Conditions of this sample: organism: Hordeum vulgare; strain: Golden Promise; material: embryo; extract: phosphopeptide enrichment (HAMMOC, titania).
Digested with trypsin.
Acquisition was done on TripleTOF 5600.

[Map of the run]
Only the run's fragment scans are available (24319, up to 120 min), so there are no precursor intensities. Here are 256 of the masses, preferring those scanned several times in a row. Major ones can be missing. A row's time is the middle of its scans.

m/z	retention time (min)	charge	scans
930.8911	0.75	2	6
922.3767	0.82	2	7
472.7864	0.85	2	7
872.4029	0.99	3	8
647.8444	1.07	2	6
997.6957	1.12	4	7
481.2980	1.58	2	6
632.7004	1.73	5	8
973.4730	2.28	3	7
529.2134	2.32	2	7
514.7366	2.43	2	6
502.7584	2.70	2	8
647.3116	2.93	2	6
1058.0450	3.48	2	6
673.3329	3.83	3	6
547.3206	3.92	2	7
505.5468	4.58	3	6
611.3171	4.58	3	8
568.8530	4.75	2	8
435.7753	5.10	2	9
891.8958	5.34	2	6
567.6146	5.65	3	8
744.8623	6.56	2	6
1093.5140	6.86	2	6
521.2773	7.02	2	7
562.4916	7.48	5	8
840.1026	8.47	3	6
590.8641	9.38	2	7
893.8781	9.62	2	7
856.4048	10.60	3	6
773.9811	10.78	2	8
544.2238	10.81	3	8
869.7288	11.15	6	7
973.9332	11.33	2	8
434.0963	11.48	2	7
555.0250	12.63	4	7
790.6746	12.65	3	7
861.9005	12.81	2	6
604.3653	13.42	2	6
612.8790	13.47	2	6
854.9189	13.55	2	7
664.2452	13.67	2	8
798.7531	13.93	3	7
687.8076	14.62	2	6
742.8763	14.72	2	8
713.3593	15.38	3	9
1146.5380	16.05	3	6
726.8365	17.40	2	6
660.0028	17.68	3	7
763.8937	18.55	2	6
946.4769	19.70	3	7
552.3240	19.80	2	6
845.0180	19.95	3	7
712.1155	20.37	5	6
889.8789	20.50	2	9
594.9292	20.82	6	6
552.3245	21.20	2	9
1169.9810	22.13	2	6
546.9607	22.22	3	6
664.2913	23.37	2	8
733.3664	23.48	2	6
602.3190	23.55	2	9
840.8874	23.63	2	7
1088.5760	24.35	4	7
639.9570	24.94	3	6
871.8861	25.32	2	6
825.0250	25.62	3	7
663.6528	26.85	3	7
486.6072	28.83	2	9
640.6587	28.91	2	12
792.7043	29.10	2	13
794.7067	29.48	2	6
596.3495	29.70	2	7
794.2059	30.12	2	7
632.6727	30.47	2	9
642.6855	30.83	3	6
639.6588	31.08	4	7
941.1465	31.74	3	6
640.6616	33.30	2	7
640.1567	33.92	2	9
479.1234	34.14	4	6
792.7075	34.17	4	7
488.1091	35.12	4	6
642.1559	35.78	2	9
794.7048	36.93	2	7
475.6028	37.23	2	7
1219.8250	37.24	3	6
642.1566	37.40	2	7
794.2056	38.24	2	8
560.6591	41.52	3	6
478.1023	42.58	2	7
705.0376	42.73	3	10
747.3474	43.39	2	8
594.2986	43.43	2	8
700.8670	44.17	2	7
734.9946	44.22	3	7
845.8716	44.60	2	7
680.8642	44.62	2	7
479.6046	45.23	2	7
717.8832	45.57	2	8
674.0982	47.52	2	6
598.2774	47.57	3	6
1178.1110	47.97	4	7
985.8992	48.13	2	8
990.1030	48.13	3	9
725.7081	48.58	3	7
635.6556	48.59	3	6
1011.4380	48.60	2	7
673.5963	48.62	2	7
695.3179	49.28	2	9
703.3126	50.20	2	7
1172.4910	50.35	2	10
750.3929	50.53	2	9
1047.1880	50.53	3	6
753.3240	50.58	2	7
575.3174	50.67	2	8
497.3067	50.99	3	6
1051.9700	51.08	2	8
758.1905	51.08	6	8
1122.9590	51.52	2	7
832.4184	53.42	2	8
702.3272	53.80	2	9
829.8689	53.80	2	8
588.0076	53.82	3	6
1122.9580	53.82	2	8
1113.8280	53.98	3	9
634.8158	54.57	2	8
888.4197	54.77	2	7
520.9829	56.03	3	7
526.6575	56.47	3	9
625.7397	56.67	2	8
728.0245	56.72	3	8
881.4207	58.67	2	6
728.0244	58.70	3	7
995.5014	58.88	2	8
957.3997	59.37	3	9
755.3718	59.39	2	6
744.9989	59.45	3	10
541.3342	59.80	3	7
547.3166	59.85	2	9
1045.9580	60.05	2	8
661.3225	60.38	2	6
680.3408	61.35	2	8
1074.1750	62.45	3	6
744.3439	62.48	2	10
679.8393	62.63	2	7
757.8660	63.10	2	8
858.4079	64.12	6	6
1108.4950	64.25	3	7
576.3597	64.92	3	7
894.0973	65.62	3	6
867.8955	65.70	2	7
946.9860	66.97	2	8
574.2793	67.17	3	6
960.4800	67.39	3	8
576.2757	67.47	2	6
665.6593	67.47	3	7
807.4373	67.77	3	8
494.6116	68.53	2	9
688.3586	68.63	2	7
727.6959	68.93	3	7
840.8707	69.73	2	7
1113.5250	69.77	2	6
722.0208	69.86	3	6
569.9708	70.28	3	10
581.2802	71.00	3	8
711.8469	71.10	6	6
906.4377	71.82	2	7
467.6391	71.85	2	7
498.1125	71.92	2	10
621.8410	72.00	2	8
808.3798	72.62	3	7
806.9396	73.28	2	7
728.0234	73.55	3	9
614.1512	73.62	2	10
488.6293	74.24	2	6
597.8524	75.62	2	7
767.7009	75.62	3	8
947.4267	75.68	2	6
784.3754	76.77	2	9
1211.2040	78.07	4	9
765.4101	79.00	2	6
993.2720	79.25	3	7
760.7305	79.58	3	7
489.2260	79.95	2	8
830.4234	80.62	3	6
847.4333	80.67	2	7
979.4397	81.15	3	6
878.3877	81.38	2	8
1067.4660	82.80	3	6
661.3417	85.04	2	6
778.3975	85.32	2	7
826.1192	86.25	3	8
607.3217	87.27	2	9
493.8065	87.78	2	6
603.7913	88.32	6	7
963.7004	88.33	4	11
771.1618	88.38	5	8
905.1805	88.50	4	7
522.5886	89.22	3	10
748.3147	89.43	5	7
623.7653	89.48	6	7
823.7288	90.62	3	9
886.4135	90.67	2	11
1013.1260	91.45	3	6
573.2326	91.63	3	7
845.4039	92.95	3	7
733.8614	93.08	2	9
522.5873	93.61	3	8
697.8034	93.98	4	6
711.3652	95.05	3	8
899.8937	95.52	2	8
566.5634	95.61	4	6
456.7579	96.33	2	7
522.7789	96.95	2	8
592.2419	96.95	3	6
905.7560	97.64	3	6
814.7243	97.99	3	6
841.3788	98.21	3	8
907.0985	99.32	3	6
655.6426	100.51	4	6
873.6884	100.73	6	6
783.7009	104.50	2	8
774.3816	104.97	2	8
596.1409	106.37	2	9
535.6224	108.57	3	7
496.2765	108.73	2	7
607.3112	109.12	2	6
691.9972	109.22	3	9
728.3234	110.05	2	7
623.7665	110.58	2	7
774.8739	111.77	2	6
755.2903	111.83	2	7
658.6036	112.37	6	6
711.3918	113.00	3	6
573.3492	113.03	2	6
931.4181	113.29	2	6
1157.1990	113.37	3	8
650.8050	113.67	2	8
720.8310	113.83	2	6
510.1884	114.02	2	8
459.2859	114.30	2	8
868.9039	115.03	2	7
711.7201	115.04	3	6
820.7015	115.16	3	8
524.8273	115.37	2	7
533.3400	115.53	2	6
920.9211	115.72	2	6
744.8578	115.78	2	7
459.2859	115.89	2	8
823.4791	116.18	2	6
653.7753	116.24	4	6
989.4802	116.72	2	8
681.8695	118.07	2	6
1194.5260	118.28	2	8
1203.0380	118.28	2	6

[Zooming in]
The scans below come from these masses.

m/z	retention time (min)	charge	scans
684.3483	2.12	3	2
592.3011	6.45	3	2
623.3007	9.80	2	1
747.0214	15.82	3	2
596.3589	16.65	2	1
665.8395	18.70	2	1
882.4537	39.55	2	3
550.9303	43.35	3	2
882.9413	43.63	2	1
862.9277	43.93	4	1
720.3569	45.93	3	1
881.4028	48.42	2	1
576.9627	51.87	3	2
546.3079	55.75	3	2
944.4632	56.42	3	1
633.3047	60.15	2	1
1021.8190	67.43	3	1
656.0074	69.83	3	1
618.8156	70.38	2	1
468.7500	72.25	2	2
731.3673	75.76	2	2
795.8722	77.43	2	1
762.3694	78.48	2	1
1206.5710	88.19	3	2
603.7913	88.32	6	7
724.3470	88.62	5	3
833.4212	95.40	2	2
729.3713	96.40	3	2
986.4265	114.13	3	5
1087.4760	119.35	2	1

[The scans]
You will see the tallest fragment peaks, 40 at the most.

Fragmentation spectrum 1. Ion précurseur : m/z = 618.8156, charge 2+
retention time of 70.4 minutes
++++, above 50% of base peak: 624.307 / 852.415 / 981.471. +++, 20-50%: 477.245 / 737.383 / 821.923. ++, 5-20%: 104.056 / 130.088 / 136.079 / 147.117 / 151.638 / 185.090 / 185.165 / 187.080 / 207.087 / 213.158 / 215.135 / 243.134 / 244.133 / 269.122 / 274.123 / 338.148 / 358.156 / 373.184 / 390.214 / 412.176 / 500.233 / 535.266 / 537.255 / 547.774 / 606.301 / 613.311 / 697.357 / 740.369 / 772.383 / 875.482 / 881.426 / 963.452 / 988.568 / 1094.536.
Best match: AALEDIFSSQR (prob. 0.99)
Assigned peaks:
m/z 243.134: internal-LE
m/z 358.156: internal-LED
m/z 373.184: y3-NH3
m/z 390.214: y3
m/z 477.245: y4
m/z 500.233: b5
m/z 547.774: y9++
m/z 606.301: y5-H2O
m/z 613.311: b6
m/z 624.307: y5
m/z 737.383: y6
m/z 852.415: y7
m/z 963.452: y8-H2O
m/z 981.471: y8
m/z 1094.536: y9

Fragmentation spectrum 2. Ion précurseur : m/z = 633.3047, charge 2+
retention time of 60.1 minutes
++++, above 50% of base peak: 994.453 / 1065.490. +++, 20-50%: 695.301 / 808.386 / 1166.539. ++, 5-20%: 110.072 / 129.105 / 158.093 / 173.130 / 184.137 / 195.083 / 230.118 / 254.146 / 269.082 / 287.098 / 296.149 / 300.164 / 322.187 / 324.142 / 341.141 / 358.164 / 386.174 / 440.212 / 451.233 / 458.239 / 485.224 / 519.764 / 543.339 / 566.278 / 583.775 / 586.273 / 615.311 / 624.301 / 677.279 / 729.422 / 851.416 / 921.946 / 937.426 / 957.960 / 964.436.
Best match: VTAGELEDEFR (prob. 0.99)
Assigned peaks:
m/z 158.093: y1-NH3
m/z 173.130: a2
m/z 322.187: y2
m/z 358.164: internal-LED
m/z 440.212: b5-H2O
m/z 451.233: y3
m/z 583.775: y10++
m/z 624.301: prec-H2O++
m/z 695.301: y5
m/z 808.386: y6
m/z 937.426: y7
m/z 994.453: y8
m/z 1065.490: y9
m/z 1166.539: y10

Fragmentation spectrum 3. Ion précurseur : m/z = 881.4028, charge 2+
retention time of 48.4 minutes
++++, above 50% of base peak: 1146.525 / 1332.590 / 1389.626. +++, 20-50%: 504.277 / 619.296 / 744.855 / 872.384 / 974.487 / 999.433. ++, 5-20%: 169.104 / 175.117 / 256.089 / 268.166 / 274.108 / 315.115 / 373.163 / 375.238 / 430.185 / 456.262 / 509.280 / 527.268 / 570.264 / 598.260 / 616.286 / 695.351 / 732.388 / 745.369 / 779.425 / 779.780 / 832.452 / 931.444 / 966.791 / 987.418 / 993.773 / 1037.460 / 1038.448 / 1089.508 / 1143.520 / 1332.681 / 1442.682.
Best match: DGTVGWGDQNIDETVR (prob. 0.99)
Assigned peaks:
m/z 175.117: y1
m/z 256.089: b3-H2O
m/z 274.108: b3
m/z 375.238: y3
m/z 430.185: b5
m/z 504.277: y4
m/z 598.260: b6-H2O
m/z 619.296: y5
m/z 732.388: y6
m/z 744.855: y13++
m/z 872.384: prec-H2O++
m/z 974.487: y8
m/z 1089.508: y9
m/z 1143.520: b11
m/z 1146.525: y10
m/z 1389.626: y12

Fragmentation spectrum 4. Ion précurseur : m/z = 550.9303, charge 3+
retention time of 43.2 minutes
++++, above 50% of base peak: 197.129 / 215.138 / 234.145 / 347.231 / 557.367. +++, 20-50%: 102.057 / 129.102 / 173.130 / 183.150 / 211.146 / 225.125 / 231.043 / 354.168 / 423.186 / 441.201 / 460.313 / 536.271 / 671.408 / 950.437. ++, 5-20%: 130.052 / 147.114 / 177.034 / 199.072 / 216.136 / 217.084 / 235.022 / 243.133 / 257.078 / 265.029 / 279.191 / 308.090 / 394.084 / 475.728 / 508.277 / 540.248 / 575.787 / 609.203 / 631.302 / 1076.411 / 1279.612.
Best match: ELESIC[Glutathione]NPIISK (prob. 0.70); or ELESLC[Glutathione]NPIISK (prob. 0.15)
The I/L forms fit the peaks equally well.
Assigned peaks (first sequence):
m/z 102.057: a1
m/z 129.102: y1-H2O
m/z 147.114: y1
m/z 183.150: internal-PI-CO
m/z 199.072: internal-ES-H2O
m/z 211.146: internal-PI
m/z 215.138: a2
m/z 216.136: y2-H2O
m/z 217.084: internal-ES
m/z 225.125: b2-H2O
m/z 234.145: y2
m/z 243.133: b2
m/z 279.191: y5++
m/z 347.231: y3
m/z 354.168: b3-H2O
m/z 441.201: b4-H2O
m/z 460.313: y4
m/z 540.248: y7++
m/z 557.367: y5
m/z 609.203: internal-SIC[Glutathione]
m/z 631.302: y9-H2O++
m/z 671.408: y6
m/z 1076.411: b7-H2O
m/z 1279.612: y9

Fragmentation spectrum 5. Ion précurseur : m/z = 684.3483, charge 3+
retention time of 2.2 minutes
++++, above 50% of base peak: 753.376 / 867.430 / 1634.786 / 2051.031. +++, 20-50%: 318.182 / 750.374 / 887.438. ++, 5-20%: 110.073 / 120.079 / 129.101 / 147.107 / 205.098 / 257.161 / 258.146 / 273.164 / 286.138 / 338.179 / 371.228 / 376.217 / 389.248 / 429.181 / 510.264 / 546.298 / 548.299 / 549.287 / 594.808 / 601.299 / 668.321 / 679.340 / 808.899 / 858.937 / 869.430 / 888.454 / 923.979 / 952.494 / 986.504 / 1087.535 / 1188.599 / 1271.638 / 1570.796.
Best match: FGIVEGLM[Oxidation]TTVHAMTATQK (prob. 0.99)
Assigned peaks:
m/z 110.073: H immonium
m/z 120.079: F immonium
m/z 129.101: y1-H2O
m/z 205.098: b2
m/z 257.161: y2-H2O
m/z 258.146: y2-NH3
m/z 286.138: internal-VEG
m/z 318.182: b3
m/z 338.179: internal-TVH
m/z 376.217: y3
m/z 546.298: b5
m/z 548.299: y5
m/z 594.808: y11++
m/z 668.321: y12++
m/z 679.340: y6
m/z 750.374: y7
m/z 753.376: y14++
m/z 808.899: y15-H2O++
m/z 867.430: y16++
m/z 869.430: y8-H2O
m/z 887.438: y8
m/z 923.979: y17++
m/z 952.494: y18++
m/z 986.504: y9
m/z 1087.535: y10
m/z 1188.599: y11
m/z 1271.638: y12-CH4SO
m/z 1634.786: y15
m/z 2051.031: prec

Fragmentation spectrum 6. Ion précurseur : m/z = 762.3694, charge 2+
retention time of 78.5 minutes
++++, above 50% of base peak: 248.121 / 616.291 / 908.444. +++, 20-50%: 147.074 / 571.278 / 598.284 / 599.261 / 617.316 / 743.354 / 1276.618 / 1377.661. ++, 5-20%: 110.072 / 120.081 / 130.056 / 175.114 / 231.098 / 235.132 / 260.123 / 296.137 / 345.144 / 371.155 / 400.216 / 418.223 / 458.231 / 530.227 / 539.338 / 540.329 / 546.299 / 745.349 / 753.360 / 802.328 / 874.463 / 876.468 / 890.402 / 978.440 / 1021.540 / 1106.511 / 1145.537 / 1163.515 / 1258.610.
Best match: SATENIFGSAQGLTQ (prob. 0.99)
Assigned peaks:
m/z 120.081: F immonium
m/z 147.074: y1
m/z 231.098: y2-NH3
m/z 248.121: y2
m/z 260.123: b3
m/z 371.155: b4-H2O
m/z 400.216: y4-H2O
m/z 418.223: y4
m/z 598.284: b6-H2O
m/z 599.261: b6-NH3
m/z 616.291: b6
m/z 617.316: y6
m/z 743.354: y8-H2O
m/z 745.349: b7-H2O
m/z 753.360: prec-H2O++
m/z 890.402: b9-NH3
m/z 908.444: y9
m/z 978.440: b10
m/z 1021.540: y10
m/z 1106.511: b11
m/z 1145.537: b12-H2O
m/z 1163.515: b12
m/z 1258.610: b13-H2O
m/z 1276.618: b13
m/z 1377.661: b14

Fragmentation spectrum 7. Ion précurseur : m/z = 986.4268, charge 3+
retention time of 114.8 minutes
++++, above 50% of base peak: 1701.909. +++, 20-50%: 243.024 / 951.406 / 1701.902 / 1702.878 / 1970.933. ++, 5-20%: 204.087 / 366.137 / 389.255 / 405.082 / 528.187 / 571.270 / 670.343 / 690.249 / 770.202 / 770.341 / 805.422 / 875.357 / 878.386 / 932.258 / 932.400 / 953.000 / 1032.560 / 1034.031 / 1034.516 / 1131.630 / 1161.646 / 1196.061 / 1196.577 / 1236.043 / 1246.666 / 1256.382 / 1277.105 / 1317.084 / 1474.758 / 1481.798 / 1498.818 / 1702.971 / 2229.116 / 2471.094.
Best match: not identified

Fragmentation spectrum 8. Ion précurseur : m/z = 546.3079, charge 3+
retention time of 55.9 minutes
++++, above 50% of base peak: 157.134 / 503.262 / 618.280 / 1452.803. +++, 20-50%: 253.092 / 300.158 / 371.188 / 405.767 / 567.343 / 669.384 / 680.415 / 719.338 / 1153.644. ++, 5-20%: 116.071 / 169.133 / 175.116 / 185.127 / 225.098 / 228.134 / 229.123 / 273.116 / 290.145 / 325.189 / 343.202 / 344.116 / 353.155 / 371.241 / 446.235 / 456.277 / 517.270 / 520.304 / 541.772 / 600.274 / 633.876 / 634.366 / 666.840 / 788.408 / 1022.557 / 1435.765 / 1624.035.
Best match: ALDALNGGDLIGRPVR (prob. 0.99)
Assigned peaks:
m/z 157.134: a2
m/z 175.116: y1
m/z 185.127: b2
m/z 228.134: internal-LN
m/z 300.158: b3
m/z 371.188: b4
m/z 371.241: y3
m/z 405.767: y7++
m/z 520.304: y10++
m/z 567.343: y5-NH3
m/z 633.876: y12++
m/z 669.384: y13++
m/z 680.415: y6-NH3
m/z 1022.557: y10-NH3
m/z 1153.644: y11
m/z 1435.765: y14-NH3
m/z 1452.803: y14

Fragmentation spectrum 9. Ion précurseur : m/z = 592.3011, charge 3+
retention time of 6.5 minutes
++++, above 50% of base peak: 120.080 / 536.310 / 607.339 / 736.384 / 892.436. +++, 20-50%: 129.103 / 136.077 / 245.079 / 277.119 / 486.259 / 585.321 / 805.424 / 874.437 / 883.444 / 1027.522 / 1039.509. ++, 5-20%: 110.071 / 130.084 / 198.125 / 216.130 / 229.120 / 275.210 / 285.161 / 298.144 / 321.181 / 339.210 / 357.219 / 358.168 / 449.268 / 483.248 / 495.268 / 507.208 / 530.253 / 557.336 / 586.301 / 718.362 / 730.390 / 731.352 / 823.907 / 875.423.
Best match: KLDEVYGSFEASSSKK (prob. 0.99)
Assigned peaks:
m/z 120.080: F immonium
m/z 129.103: y1-H2O
m/z 130.084: y1-NH3
m/z 136.077: Y immonium
m/z 216.130: y4-H2O++
m/z 229.120: internal-LD
m/z 245.079: internal-DE
m/z 275.210: y2
m/z 277.119: internal-FE
m/z 357.219: b3
m/z 449.268: y4
m/z 486.259: b4
m/z 507.208: internal-DEVY
m/z 536.310: y5
m/z 585.321: b5
m/z 586.301: prec-H2O+++
m/z 607.339: y6
m/z 718.362: y7-H2O
m/z 730.390: b6-H2O
m/z 731.352: b6-NH3
m/z 736.384: y7
m/z 805.424: b7
m/z 823.907: y15++
m/z 874.437: b8-H2O
m/z 875.423: b8-NH3
m/z 883.444: y8
m/z 892.436: b8
m/z 1027.522: y10
m/z 1039.509: b9

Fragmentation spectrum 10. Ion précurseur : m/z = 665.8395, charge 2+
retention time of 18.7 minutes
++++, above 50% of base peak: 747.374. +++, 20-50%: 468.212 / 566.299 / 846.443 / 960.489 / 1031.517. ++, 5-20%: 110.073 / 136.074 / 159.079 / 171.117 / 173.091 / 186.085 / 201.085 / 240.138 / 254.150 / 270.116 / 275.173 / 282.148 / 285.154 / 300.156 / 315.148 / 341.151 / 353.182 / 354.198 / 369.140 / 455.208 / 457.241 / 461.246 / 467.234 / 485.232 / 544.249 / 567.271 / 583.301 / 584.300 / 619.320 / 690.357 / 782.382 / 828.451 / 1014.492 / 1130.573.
Best match: EAVANVGASAWAGK (prob. 0.99)
Assigned peaks:
m/z 173.091: a2
m/z 186.085: internal-AN
m/z 201.085: b2
m/z 275.173: y3
m/z 282.148: b3-H2O
m/z 285.154: internal-VAN
m/z 300.156: b3
m/z 353.182: b4-H2O
m/z 457.241: a5
m/z 461.246: y4
m/z 467.234: b5-H2O
m/z 468.212: b5-NH3
m/z 485.232: b5
m/z 566.299: b6-H2O
m/z 567.271: b6-NH3
m/z 584.300: b6
m/z 619.320: y6
m/z 690.357: y7
m/z 747.374: y8
m/z 782.382: b9-NH3
m/z 828.451: y9-H2O
m/z 846.443: y9
m/z 960.489: y10
m/z 1014.492: y11-NH3
m/z 1031.517: y11
m/z 1130.573: y12

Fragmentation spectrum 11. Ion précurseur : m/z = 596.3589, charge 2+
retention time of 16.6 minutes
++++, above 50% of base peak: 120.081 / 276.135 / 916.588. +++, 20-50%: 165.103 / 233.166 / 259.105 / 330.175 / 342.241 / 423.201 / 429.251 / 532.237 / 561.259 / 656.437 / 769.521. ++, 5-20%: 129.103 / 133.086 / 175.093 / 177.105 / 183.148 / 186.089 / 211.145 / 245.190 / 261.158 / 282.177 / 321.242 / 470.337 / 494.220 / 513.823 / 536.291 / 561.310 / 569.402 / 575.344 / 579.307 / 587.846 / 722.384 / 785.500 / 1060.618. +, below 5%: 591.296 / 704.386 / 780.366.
Best match: FQFLSVKPLL (prob. 0.99)
Assigned peaks:
m/z 120.081: F immonium
m/z 183.148: internal-PL-CO
m/z 211.145: internal-PL
m/z 245.190: y2
m/z 259.105: b2-NH3
m/z 276.135: b2
m/z 342.241: y3
m/z 423.201: b3
m/z 470.337: y4
m/z 513.823: y9-H2O++
m/z 536.291: b4
m/z 569.402: y5
m/z 587.846: prec-NH3++
m/z 656.437: y6
m/z 704.386: b6-H2O
m/z 722.384: b6
m/z 769.521: y7
m/z 916.588: y8
m/z 1060.618: b9

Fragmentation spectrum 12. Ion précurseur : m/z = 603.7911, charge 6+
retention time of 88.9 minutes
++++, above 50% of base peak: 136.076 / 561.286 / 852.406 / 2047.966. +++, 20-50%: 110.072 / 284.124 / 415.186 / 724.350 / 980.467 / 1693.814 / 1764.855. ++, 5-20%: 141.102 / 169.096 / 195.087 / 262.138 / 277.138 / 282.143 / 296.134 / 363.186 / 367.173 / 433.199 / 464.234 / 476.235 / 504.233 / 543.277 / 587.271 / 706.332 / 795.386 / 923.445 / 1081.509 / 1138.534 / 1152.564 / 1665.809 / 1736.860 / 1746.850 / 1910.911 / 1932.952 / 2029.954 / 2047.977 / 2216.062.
Best match: HGTAHTGPHGHHRPAAAAPADPAYTGTGAGAYPTTDK (prob. 0.99)
Assigned peaks:
m/z 110.072: H immonium
m/z 136.076: Y immonium
m/z 141.102: internal-PA-CO
m/z 169.096: internal-PA
m/z 195.087: b2
m/z 262.138: y2
m/z 284.124: internal-PAD
m/z 296.134: b3
m/z 363.186: y3
m/z 367.173: b4
m/z 464.234: y4
m/z 476.235: a5
m/z 504.233: b5
m/z 543.277: y5-H2O
m/z 561.286: y5
m/z 587.271: b6-H2O
m/z 724.350: y6
m/z 795.386: y7
m/z 852.406: y8
m/z 923.445: y9
m/z 980.467: y10
m/z 1081.509: y11
m/z 1138.534: y12
m/z 1665.809: a17
m/z 1693.814: b17
m/z 1736.860: a18
m/z 1746.850: b18-H2O
m/z 1764.855: b18
m/z 1932.952: b20
m/z 2029.954: b21-H2O
m/z 2047.966: b21
m/z 2216.062: b23

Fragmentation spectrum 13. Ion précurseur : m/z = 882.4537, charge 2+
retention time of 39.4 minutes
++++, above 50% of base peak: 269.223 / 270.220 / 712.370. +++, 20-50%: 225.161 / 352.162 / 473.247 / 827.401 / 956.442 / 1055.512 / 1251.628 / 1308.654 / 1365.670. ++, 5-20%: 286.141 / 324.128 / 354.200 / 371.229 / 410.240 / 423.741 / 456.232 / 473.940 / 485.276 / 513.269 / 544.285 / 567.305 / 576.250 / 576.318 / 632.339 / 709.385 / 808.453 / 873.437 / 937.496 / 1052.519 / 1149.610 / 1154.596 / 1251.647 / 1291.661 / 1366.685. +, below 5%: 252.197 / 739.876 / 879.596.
Best match: LGDLGGPVVEDPAAPNSR (prob. 0.99)
Assigned peaks:
m/z 286.141: b3
m/z 473.247: y4
m/z 513.269: b6
m/z 544.285: y5
m/z 709.385: b8
m/z 712.370: y7
m/z 739.876: y15++
m/z 808.453: b9
m/z 827.401: y8
m/z 873.437: prec-H2O++
m/z 937.496: b10
m/z 956.442: y9
m/z 1052.519: b11
m/z 1055.512: y10
m/z 1154.596: y11
m/z 1251.628: y12
m/z 1291.661: b14
m/z 1308.654: y13
m/z 1365.670: y14
m/z 1366.685: y14 isotope

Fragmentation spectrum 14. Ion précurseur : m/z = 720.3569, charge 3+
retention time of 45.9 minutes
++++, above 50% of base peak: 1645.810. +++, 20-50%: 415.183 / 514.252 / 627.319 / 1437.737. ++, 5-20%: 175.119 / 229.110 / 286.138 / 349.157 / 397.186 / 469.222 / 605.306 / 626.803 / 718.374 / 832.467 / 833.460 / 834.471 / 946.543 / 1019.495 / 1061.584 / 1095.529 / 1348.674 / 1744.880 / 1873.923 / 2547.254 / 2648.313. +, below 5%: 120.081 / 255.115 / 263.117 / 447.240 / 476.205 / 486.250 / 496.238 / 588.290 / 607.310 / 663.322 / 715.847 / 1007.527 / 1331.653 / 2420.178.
Best match: ADVEVPAEPRPGQADYW[Trp->Kynurenin]VR (prob. 0.40); or another sequence or form (prob. 0.60)
Assigned peaks:
m/z 175.119: y1
m/z 286.138: b3
m/z 415.183: b4
m/z 447.240: y3-NH3
m/z 496.238: b5-H2O
m/z 514.252: b5
m/z 627.319: y4
m/z 1095.529: y9
m/z 1331.653: y11-NH3
m/z 1348.674: y11
m/z 1645.810: y14
m/z 1744.880: y15
m/z 1873.923: y16

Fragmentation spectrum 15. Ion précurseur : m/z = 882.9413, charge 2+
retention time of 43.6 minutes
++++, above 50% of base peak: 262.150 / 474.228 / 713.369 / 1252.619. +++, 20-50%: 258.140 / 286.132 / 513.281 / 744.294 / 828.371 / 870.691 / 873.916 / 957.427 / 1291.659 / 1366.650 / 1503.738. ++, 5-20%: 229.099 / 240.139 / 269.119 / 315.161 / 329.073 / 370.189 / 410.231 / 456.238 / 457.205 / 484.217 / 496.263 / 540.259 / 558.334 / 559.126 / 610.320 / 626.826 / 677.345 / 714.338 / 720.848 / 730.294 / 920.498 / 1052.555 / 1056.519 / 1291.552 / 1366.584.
Compared with scan 13, this peptide measures about 0.98 Da heavier. Shared peaks include that scan's b14. Shifted by that mass: scan 13's y4 to 474.228, y8 to 828.371, y9 to 957.427, y12 to 1252.619, y14 to 1366.650.
Best match: LGDLGGPVVEDPAAPN[Deamidated]SR (prob. 0.99)
Assigned peaks:
m/z 258.140: a3
m/z 262.150: y2
m/z 456.238: b5
m/z 457.205: y4-NH3
m/z 474.228: y4
m/z 610.320: b7
m/z 713.369: y7
m/z 828.371: y8
m/z 957.427: y9
m/z 1252.619: y12
m/z 1291.659: b14
m/z 1366.650: y14
m/z 1503.738: b16

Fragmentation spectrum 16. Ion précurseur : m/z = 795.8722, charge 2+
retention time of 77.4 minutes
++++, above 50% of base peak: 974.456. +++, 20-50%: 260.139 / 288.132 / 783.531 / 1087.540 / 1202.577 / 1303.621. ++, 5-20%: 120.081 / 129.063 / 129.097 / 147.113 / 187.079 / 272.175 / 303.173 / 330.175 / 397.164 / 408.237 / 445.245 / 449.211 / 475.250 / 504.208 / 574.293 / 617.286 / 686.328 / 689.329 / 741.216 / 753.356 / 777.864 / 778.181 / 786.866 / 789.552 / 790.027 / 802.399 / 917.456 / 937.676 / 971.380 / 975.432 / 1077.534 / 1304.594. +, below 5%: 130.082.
Best match: TWTDIGDLDEAAAGR (prob. 0.99)
Assigned peaks:
m/z 260.139: a2
m/z 288.132: b2
m/z 303.173: y3
m/z 445.245: y5
m/z 504.208: b4
m/z 574.293: y6
m/z 617.286: b5
m/z 689.329: y7
m/z 786.866: prec-H2O++
m/z 802.399: y8
m/z 974.456: y10
m/z 1087.540: y11
m/z 1202.577: y12
m/z 1303.621: y13

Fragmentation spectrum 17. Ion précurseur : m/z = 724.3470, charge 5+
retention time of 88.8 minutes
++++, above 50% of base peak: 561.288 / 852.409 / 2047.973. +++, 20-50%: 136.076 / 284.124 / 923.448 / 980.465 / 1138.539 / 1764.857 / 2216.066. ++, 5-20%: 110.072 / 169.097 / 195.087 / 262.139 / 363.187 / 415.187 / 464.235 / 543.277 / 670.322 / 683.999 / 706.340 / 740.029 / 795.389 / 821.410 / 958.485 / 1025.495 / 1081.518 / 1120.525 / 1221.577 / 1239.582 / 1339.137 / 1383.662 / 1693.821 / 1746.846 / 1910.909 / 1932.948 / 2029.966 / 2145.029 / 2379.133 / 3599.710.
Same neutral mass as scan 12, in a different charge state and at about the same time. The peaks in common include scan 12's y4, y5, y7, y8, y9, y10, y11 and y12.
Best match: HGTAHTGPHGHHRPAAAAPADPAYTGTGAGAYPTTDK (prob. 0.99)
Assigned peaks:
m/z 110.072: H immonium
m/z 136.076: Y immonium
m/z 169.097: internal-PA
m/z 195.087: b2
m/z 262.139: y2
m/z 284.124: internal-PAD
m/z 363.187: y3
m/z 464.235: y4
m/z 543.277: y5-H2O
m/z 561.288: y5
m/z 706.340: y6-H2O
m/z 795.389: y7
m/z 852.409: y8
m/z 923.448: y9
m/z 980.465: y10
m/z 1081.518: y11
m/z 1120.525: y12-H2O
m/z 1138.539: y12
m/z 1221.577: y13-H2O
m/z 1239.582: y13
m/z 1339.137: b28-H2O++
m/z 1383.662: b13
m/z 1693.821: b17
m/z 1746.846: b18-H2O
m/z 1764.857: b18
m/z 1932.948: b20
m/z 2029.966: b21-H2O
m/z 2047.973: b21
m/z 2145.029: b22
m/z 2216.066: b23
m/z 2379.133: b24

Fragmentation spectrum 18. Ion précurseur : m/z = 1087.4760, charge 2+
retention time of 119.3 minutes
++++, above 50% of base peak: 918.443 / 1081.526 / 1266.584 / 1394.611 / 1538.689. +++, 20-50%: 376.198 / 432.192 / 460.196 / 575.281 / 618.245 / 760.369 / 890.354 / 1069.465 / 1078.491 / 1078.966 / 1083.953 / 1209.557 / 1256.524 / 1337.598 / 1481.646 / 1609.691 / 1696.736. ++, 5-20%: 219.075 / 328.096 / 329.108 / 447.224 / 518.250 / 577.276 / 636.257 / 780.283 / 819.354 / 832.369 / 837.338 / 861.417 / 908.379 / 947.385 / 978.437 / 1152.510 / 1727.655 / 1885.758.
Best match: DGASFSAGSGAGGAYGTGQGAASGGR (prob. 0.99)
Assigned peaks:
m/z 376.198: y4
m/z 447.224: y5
m/z 575.281: y7
m/z 618.245: b7-H2O
m/z 636.257: b7
m/z 760.369: y9
m/z 837.338: b10
m/z 861.417: y10
m/z 890.354: b11-H2O
m/z 908.379: b11
m/z 918.443: y11
m/z 947.385: b12-H2O
m/z 1078.491: prec-H2O++
m/z 1078.966: prec-NH3++
m/z 1209.557: y14
m/z 1256.524: b15
m/z 1266.584: y15
m/z 1337.598: y16
m/z 1481.646: y18
m/z 1538.689: y19
m/z 1696.736: y21
m/z 1885.758: b23

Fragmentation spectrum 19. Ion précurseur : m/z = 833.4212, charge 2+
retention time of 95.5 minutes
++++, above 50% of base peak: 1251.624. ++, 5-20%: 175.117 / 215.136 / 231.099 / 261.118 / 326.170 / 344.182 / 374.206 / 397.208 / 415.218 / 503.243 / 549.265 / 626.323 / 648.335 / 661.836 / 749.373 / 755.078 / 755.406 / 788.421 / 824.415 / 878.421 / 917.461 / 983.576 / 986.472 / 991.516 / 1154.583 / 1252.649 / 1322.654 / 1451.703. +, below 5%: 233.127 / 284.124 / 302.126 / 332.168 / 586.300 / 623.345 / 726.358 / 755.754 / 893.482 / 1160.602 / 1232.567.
Best match: LTEAPYLETVDWTK (prob. 0.99)
Assigned peaks:
m/z 215.136: b2
m/z 231.099: internal-TE
m/z 326.170: b3-H2O
m/z 344.182: b3
m/z 374.206: internal-PYL
m/z 397.208: b4-H2O
m/z 415.218: b4
m/z 549.265: y4
m/z 626.323: y10++
m/z 648.335: y5
m/z 661.836: y11++
m/z 726.358: y12++
m/z 749.373: y6
m/z 788.421: b7
m/z 824.415: prec-H2O++
m/z 878.421: y7
m/z 917.461: b8
m/z 991.516: y8
m/z 1154.583: y9
m/z 1251.624: y10
m/z 1322.654: y11
m/z 1451.703: y12

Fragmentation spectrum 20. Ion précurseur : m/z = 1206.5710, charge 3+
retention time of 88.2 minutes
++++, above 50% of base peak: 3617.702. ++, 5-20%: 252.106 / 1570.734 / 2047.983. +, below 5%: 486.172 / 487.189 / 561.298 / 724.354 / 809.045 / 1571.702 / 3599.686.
The same neutral mass as scan 12, at another charge. Recurring here: that scan's b21, y5 and y6.
Best match: HGTAHTGPHGHHRPAAAAPADPAYTGTGAGAYPTTDK (prob. 0.60); or another sequence or form (prob. 0.40)
Assigned peaks:
m/z 561.298: y5
m/z 724.354: y6
m/z 1570.734: y16
m/z 2047.983: b21
m/z 3617.702: prec

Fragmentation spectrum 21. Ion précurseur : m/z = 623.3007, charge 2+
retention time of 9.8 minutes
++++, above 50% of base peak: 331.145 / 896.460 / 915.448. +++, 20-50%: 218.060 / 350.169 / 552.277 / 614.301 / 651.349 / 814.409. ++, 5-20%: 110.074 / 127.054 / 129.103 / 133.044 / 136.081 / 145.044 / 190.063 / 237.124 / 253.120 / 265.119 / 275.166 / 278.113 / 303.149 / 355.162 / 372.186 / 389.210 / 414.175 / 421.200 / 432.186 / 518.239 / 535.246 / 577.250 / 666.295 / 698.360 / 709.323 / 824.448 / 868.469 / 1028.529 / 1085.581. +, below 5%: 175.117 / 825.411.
Best match: C[Carbamidomethyl]GLTYVYNQK (prob. 0.99)
Assigned peaks:
m/z 129.103: y1-H2O
m/z 133.044: a1
m/z 190.063: a2
m/z 218.060: b2
m/z 237.124: internal-TY-CO
m/z 265.119: internal-TY
m/z 275.166: y2
m/z 278.113: internal-YN
m/z 303.149: a3
m/z 331.145: b3
m/z 372.186: y3-NH3
m/z 389.210: y3
m/z 414.175: b4-H2O
m/z 432.186: b4
m/z 535.246: y4-NH3
m/z 552.277: y4
m/z 577.250: b5-H2O
m/z 614.301: prec-H2O++
m/z 651.349: y5
m/z 814.409: y6
m/z 915.448: y7
m/z 1028.529: y8
m/z 1085.581: y9

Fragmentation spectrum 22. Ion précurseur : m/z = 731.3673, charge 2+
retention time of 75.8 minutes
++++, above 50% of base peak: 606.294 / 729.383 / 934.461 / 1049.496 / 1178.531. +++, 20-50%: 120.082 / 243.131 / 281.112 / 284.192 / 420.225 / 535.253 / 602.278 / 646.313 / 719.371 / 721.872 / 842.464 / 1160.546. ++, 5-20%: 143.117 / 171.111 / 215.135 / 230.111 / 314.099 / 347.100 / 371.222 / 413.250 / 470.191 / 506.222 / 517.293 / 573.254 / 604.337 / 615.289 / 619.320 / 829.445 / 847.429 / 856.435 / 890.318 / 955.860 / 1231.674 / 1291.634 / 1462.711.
Best match: GLLEDSQIADC[Carbamidomethyl]LK (prob. 0.99)
Assigned peaks:
m/z 143.117: a2
m/z 171.111: b2
m/z 243.131: internal-LE
m/z 284.192: b3
m/z 347.100: internal-ADC[Carbamidomethyl]
m/z 420.225: y3
m/z 535.253: y4
m/z 606.294: y5
m/z 615.289: b6
m/z 646.313: y11++
m/z 719.371: y6
m/z 847.429: y7
m/z 856.435: b8
m/z 934.461: y8
m/z 1049.496: y9
m/z 1178.531: y10
m/z 1291.634: y11

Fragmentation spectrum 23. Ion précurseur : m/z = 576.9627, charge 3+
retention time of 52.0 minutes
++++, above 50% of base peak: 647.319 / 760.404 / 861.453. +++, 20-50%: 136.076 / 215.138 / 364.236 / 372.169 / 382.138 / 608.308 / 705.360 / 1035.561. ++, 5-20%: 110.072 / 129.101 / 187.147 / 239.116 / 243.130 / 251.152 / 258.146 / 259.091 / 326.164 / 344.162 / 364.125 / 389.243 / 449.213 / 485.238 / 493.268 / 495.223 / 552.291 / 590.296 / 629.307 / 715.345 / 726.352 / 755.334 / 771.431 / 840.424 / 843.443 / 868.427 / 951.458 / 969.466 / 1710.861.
Best match: LLHEDPYTLEEIEK (prob. 0.99)
Assigned peaks:
m/z 110.072: H immonium
m/z 129.101: y1-H2O
m/z 136.076: Y immonium
m/z 215.138: internal-TL
m/z 251.152: internal-LH
m/z 258.146: y2-H2O
m/z 259.091: internal-EE
m/z 364.125: internal-HED-H2O
m/z 364.236: b3
m/z 382.138: internal-HED
m/z 389.243: y3
m/z 485.238: b8++
m/z 493.268: b4
m/z 495.223: internal-LHED
m/z 552.291: y9-H2O++
m/z 590.296: b5-H2O
m/z 608.308: b5
m/z 629.307: y5-H2O
m/z 647.319: y5
m/z 705.360: b6
m/z 760.404: y6
m/z 840.424: a7
m/z 843.443: y7-H2O
m/z 861.453: y7
m/z 868.427: b7
m/z 951.458: b8-H2O
m/z 969.466: b8

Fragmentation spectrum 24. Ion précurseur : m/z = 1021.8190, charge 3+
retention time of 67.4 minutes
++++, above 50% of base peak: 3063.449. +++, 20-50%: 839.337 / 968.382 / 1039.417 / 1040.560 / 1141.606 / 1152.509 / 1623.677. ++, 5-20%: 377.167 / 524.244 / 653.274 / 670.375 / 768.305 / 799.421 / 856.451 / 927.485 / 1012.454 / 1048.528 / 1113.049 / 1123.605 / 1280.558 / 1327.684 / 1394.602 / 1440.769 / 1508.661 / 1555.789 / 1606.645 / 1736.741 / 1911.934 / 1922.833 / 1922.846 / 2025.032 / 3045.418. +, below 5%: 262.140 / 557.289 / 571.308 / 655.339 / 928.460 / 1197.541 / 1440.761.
Best match: KIEDAIEGAITWLDNNQLAEADEFDDK (prob. 0.99)
Assigned peaks:
m/z 262.140: y2
m/z 377.167: y3
m/z 524.244: y4
m/z 557.289: b5
m/z 571.308: b11++
m/z 653.274: y5
m/z 655.339: b12-H2O++
m/z 670.375: b6
m/z 768.305: y6
m/z 799.421: b7
m/z 839.337: y7
m/z 856.451: b8
m/z 927.485: b9
m/z 968.382: y8
m/z 1012.454: y17++
m/z 1039.417: y9
m/z 1040.560: b10
m/z 1048.528: b19++
m/z 1113.049: b20++
m/z 1123.605: b11-H2O
m/z 1141.606: b11
m/z 1152.509: y10
m/z 1197.541: y21++
m/z 1280.558: y11
m/z 1327.684: b12
m/z 1394.602: y12
m/z 1440.769: b13
m/z 1508.661: y13
m/z 1555.789: b14
m/z 1606.645: y14-NH3
m/z 1623.677: y14
m/z 1736.741: y15
m/z 1911.934: b17
m/z 1922.846: y16
m/z 2025.032: b18
m/z 3063.449: prec

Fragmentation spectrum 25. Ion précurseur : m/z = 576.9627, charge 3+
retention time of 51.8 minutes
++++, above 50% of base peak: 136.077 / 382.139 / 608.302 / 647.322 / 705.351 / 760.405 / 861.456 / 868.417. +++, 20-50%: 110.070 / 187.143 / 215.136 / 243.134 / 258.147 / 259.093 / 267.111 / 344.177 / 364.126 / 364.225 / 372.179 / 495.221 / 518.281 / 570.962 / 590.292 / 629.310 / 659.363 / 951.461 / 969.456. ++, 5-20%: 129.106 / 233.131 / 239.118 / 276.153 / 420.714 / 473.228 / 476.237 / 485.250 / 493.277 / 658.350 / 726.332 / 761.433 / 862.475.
The same precursor as scan 23 and at about the same time. The peaks in common include that scan's b4, b5, b6, b7, b8, y5, y6 and y7.
Best match: LLHEDPYTLEEIEK (prob. 0.99)
Assigned peaks:
m/z 110.070: H immonium
m/z 136.077: Y immonium
m/z 187.143: internal-TL-CO
m/z 215.136: internal-TL
m/z 243.134: internal-LE
m/z 258.147: y2-H2O
m/z 259.093: internal-EE
m/z 276.153: y2
m/z 344.177: b6-H2O++
m/z 476.237: b8-H2O++
m/z 493.277: b4
m/z 495.221: internal-LHED
m/z 518.281: y4
m/z 570.962: prec-H2O+++
m/z 590.292: b5-H2O
m/z 608.302: b5
m/z 629.310: y5-H2O
m/z 647.322: y5
m/z 705.351: b6
m/z 760.405: y6
m/z 861.456: y7
m/z 868.417: b7
m/z 951.461: b8-H2O
m/z 969.456: b8

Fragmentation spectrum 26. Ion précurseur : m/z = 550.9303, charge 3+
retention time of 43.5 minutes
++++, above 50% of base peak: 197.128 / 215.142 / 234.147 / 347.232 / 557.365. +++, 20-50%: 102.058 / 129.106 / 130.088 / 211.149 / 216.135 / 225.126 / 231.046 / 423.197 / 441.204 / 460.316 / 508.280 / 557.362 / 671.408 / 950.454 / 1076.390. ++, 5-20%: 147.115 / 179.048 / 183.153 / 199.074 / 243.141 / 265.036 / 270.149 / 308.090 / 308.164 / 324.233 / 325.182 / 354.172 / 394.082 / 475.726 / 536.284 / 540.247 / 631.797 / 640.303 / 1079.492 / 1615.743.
Best match: ELESIC[Glutathione]NPIISK (prob. 0.70); or ELESLC[Glutathione]NPIISK (prob. 0.15)
The I/L forms fit the peaks equally well.
Assigned peaks (first sequence):
m/z 130.088: y1-NH3
m/z 147.115: y1
m/z 215.142: a2
m/z 216.135: y2-H2O
m/z 225.126: b2-H2O
m/z 234.147: y2
m/z 347.232: y3
m/z 354.172: b3-H2O
m/z 441.204: b4-H2O
m/z 460.316: y4
m/z 540.247: y7++
m/z 557.365: y5
m/z 631.797: y9-NH3++
m/z 640.303: y9++
m/z 671.408: y6
m/z 1076.390: b7-H2O
m/z 1079.492: y7

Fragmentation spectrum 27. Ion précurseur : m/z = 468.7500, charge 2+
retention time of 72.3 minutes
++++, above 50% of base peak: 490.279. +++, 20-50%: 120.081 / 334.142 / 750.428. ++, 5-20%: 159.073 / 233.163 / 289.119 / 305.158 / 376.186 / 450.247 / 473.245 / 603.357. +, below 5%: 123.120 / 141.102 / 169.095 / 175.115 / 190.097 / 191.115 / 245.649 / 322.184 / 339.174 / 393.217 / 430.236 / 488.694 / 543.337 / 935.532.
Best match: DAFIPAFR (prob. 0.99)
Assigned peaks:
m/z 120.081: F immonium
m/z 141.102: internal-PA-CO
m/z 159.073: a2
m/z 169.095: internal-PA
m/z 305.158: y2-NH3
m/z 322.184: y2
m/z 334.142: b3
m/z 393.217: y3
m/z 473.245: y4-NH3
m/z 490.279: y4
m/z 603.357: y5
m/z 750.428: y6

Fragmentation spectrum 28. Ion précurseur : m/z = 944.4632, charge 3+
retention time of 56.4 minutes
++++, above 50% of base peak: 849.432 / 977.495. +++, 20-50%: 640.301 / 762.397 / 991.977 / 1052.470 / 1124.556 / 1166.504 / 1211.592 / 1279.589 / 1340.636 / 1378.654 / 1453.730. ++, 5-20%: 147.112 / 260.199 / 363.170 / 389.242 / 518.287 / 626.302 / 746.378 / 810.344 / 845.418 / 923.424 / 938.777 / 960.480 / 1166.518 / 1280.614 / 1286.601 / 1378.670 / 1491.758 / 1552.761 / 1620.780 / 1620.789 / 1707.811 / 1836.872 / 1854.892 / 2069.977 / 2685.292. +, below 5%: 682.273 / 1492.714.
Best match: DLSNHDQIENIVIESFQSPFEEIK (prob. 0.99)
Assigned peaks:
m/z 147.112: y1
m/z 260.199: y2
m/z 389.242: y3
m/z 518.287: y4
m/z 640.301: b11++
m/z 682.273: b6
m/z 746.378: b13++
m/z 762.397: y6
m/z 810.344: b7
m/z 845.418: b15-H2O++
m/z 849.432: y7
m/z 923.424: b8
m/z 938.777: prec-NH3+++
m/z 960.480: y8-NH3
m/z 977.495: y8
m/z 991.977: b17++
m/z 1052.470: b9
m/z 1124.556: y9
m/z 1166.504: b10
m/z 1211.592: y10
m/z 1279.589: b11
m/z 1286.601: b22++
m/z 1340.636: y11
m/z 1378.654: b12
m/z 1453.730: y12
m/z 1491.758: b13
m/z 1552.761: y13
m/z 1620.789: b14
m/z 1707.811: b15
m/z 1836.872: b16-H2O
m/z 1854.892: b16
m/z 2069.977: b18
m/z 2685.292: b23

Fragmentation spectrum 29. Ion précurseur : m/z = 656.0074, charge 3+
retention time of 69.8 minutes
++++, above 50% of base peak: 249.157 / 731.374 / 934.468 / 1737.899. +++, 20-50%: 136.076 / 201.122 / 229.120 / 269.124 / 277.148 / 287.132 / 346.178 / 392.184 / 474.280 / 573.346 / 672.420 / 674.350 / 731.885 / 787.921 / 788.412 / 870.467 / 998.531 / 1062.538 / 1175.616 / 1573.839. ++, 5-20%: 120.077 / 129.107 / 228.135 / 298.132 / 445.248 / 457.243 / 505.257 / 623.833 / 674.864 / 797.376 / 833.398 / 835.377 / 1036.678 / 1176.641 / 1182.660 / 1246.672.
Best match: DLYINTAIQM[Oxidation]DVVGNRK (prob. 0.99)
Assigned peaks:
m/z 136.076: Y immonium
m/z 201.122: a2
m/z 228.135: internal-IN
m/z 229.120: b2
m/z 392.184: b3
m/z 457.243: y4-NH3
m/z 474.280: y4
m/z 505.257: b4
m/z 573.346: y5
m/z 623.833: y11++
m/z 672.420: y6
m/z 674.350: y12++
m/z 731.374: y13++
m/z 787.921: y14++
m/z 934.468: y8
m/z 1062.538: y9
m/z 1175.616: y10
m/z 1182.660: y11-CH4SO
m/z 1246.672: y11
m/z 1737.899: y15

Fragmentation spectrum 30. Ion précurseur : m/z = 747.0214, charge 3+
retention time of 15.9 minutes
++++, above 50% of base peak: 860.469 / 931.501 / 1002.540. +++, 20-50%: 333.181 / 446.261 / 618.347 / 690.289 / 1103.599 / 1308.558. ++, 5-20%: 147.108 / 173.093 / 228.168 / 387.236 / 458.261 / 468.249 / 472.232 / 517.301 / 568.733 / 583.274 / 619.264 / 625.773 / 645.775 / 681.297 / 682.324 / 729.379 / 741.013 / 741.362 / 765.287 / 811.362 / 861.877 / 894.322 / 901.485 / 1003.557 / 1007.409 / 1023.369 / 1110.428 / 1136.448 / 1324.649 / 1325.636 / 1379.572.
Best match: VKC[Glutathione]EEELTAAIETALGEK (prob. 0.85); or another sequence or form (prob. 0.15)
Assigned peaks:
m/z 173.093: internal-TA
m/z 228.168: b2
m/z 333.181: y3
m/z 446.261: y4
m/z 517.301: y5
m/z 568.733: b7++
m/z 618.347: y6
m/z 619.264: b8++
m/z 645.775: b9-H2O++
m/z 681.297: b10-H2O++
m/z 690.289: b10++
m/z 729.379: y7-H2O
m/z 741.013: prec-H2O+++
m/z 765.287: b4
m/z 811.362: b12++
m/z 860.469: y8
m/z 861.877: b13++
m/z 894.322: b5
m/z 931.501: y9
m/z 1002.540: y10
m/z 1023.369: b6
m/z 1103.599: y11
m/z 1136.448: b7
m/z 1308.558: b9
m/z 1379.572: b10

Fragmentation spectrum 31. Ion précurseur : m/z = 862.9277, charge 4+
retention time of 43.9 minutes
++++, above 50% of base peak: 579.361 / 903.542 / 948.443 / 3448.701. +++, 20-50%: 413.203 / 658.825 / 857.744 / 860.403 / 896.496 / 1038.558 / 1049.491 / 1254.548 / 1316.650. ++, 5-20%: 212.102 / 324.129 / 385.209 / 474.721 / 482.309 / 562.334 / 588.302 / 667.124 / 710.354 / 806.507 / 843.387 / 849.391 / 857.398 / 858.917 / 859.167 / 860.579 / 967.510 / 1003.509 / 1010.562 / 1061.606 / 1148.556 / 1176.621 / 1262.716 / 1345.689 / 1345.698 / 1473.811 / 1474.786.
Best match: RILPTEADAAHST[Phospho]PSHPNPNSNSAPNLPPLPR (prob. 0.60); or RILPTEADAAHS[Phospho]TPSHPNPNSNSAPNLPPLPR (prob. 0.25); or another sequence or form (prob. 0.15)
Localization is not certain.
Assigned peaks (first sequence):
m/z 482.309: y4
m/z 562.334: y5-NH3
m/z 579.361: y5
m/z 588.302: b11++
m/z 849.391: b24+++
m/z 896.496: b8
m/z 903.542: y8
m/z 967.510: b9
m/z 1003.509: y19++
m/z 1010.562: a10
m/z 1038.558: b10
m/z 1061.606: y10
m/z 1345.689: b13-H3PO4

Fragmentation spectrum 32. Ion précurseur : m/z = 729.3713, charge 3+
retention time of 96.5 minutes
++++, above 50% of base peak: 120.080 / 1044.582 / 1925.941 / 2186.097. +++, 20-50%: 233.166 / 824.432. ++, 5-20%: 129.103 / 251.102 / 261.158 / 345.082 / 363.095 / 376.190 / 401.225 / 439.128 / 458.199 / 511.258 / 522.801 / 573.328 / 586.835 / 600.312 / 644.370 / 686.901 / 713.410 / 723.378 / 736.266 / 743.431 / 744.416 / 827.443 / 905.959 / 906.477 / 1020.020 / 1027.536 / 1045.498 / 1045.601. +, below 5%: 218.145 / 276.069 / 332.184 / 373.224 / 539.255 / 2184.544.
Best match: FLDYC[Carbamidomethyl]DSLKPGFVAQLNAK (prob. 0.99)
Assigned peaks:
m/z 120.080: F immonium
m/z 129.103: y1-H2O
m/z 233.166: a2
m/z 261.158: b2
m/z 363.095: internal-C[Carbamidomethyl]DS
m/z 376.190: b3
m/z 439.128: internal-DYC[Carbamidomethyl]
m/z 511.258: a4
m/z 522.801: y10++
m/z 539.255: b4
m/z 573.328: y5
m/z 586.835: y11++
m/z 600.312: internal-PGFVAQ
m/z 644.370: y6
m/z 686.901: y13++
m/z 723.378: prec-H2O+++
m/z 743.431: y7
m/z 744.416: y14++
m/z 824.432: y15++
m/z 905.959: y16++
m/z 1020.020: y18++
m/z 1044.582: y10
m/z 1925.941: y17
m/z 2186.097: prec

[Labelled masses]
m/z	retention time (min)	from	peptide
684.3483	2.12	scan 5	FGIVEGLM[Oxidation]TTVHAMTATQK
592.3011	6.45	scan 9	KLDEVYGSFEASSSKK
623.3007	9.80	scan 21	C[Carbamidomethyl]GLTYVYNQK
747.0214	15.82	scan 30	VKC[Glutathione]EEELTAAIETALGEK
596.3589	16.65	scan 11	FQFLSVKPLL
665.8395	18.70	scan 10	EAVANVGASAWAGK
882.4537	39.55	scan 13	LGDLGGPVVEDPAAPNSR
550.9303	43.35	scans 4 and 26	ELESIC[Glutathione]NPIISK (I or L uncertain)
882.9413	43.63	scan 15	LGDLGGPVVEDPAAPN[Deamidated]SR
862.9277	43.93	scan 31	RILPTEADAAHST[Phospho]PSHPNPNSNSAPNLPPLPR (site uncertain)
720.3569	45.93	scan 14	ADVEVPAEPRPGQADYW[Trp->Kynurenin]VR (only a guess)
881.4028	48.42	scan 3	DGTVGWGDQNIDETVR
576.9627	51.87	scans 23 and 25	LLHEDPYTLEEIEK
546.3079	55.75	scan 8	ALDALNGGDLIGRPVR
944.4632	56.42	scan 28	DLSNHDQIENIVIESFQSPFEEIK
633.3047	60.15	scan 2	VTAGELEDEFR
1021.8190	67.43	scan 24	KIEDAIEGAITWLDNNQLAEADEFDDK
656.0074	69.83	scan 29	DLYINTAIQM[Oxidation]DVVGNRK
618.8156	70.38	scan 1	AALEDIFSSQR
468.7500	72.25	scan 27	DAFIPAFR
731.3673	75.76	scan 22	GLLEDSQIADC[Carbamidomethyl]LK
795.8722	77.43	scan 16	TWTDIGDLDEAAAGR
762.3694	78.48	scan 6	SATENIFGSAQGLTQ
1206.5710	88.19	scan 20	HGTAHTGPHGHHRPAAAAPADPAYTGTGAGAYPTTDK (uncertain)
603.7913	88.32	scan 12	HGTAHTGPHGHHRPAAAAPADPAYTGTGAGAYPTTDK
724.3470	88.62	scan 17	HGTAHTGPHGHHRPAAAAPADPAYTGTGAGAYPTTDK
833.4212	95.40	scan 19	LTEAPYLETVDWTK
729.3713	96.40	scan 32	FLDYC[Carbamidomethyl]DSLKPGFVAQLNAK
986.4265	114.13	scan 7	unknown
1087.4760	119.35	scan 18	DGASFSAGSGAGGAYGTGQGAASGGR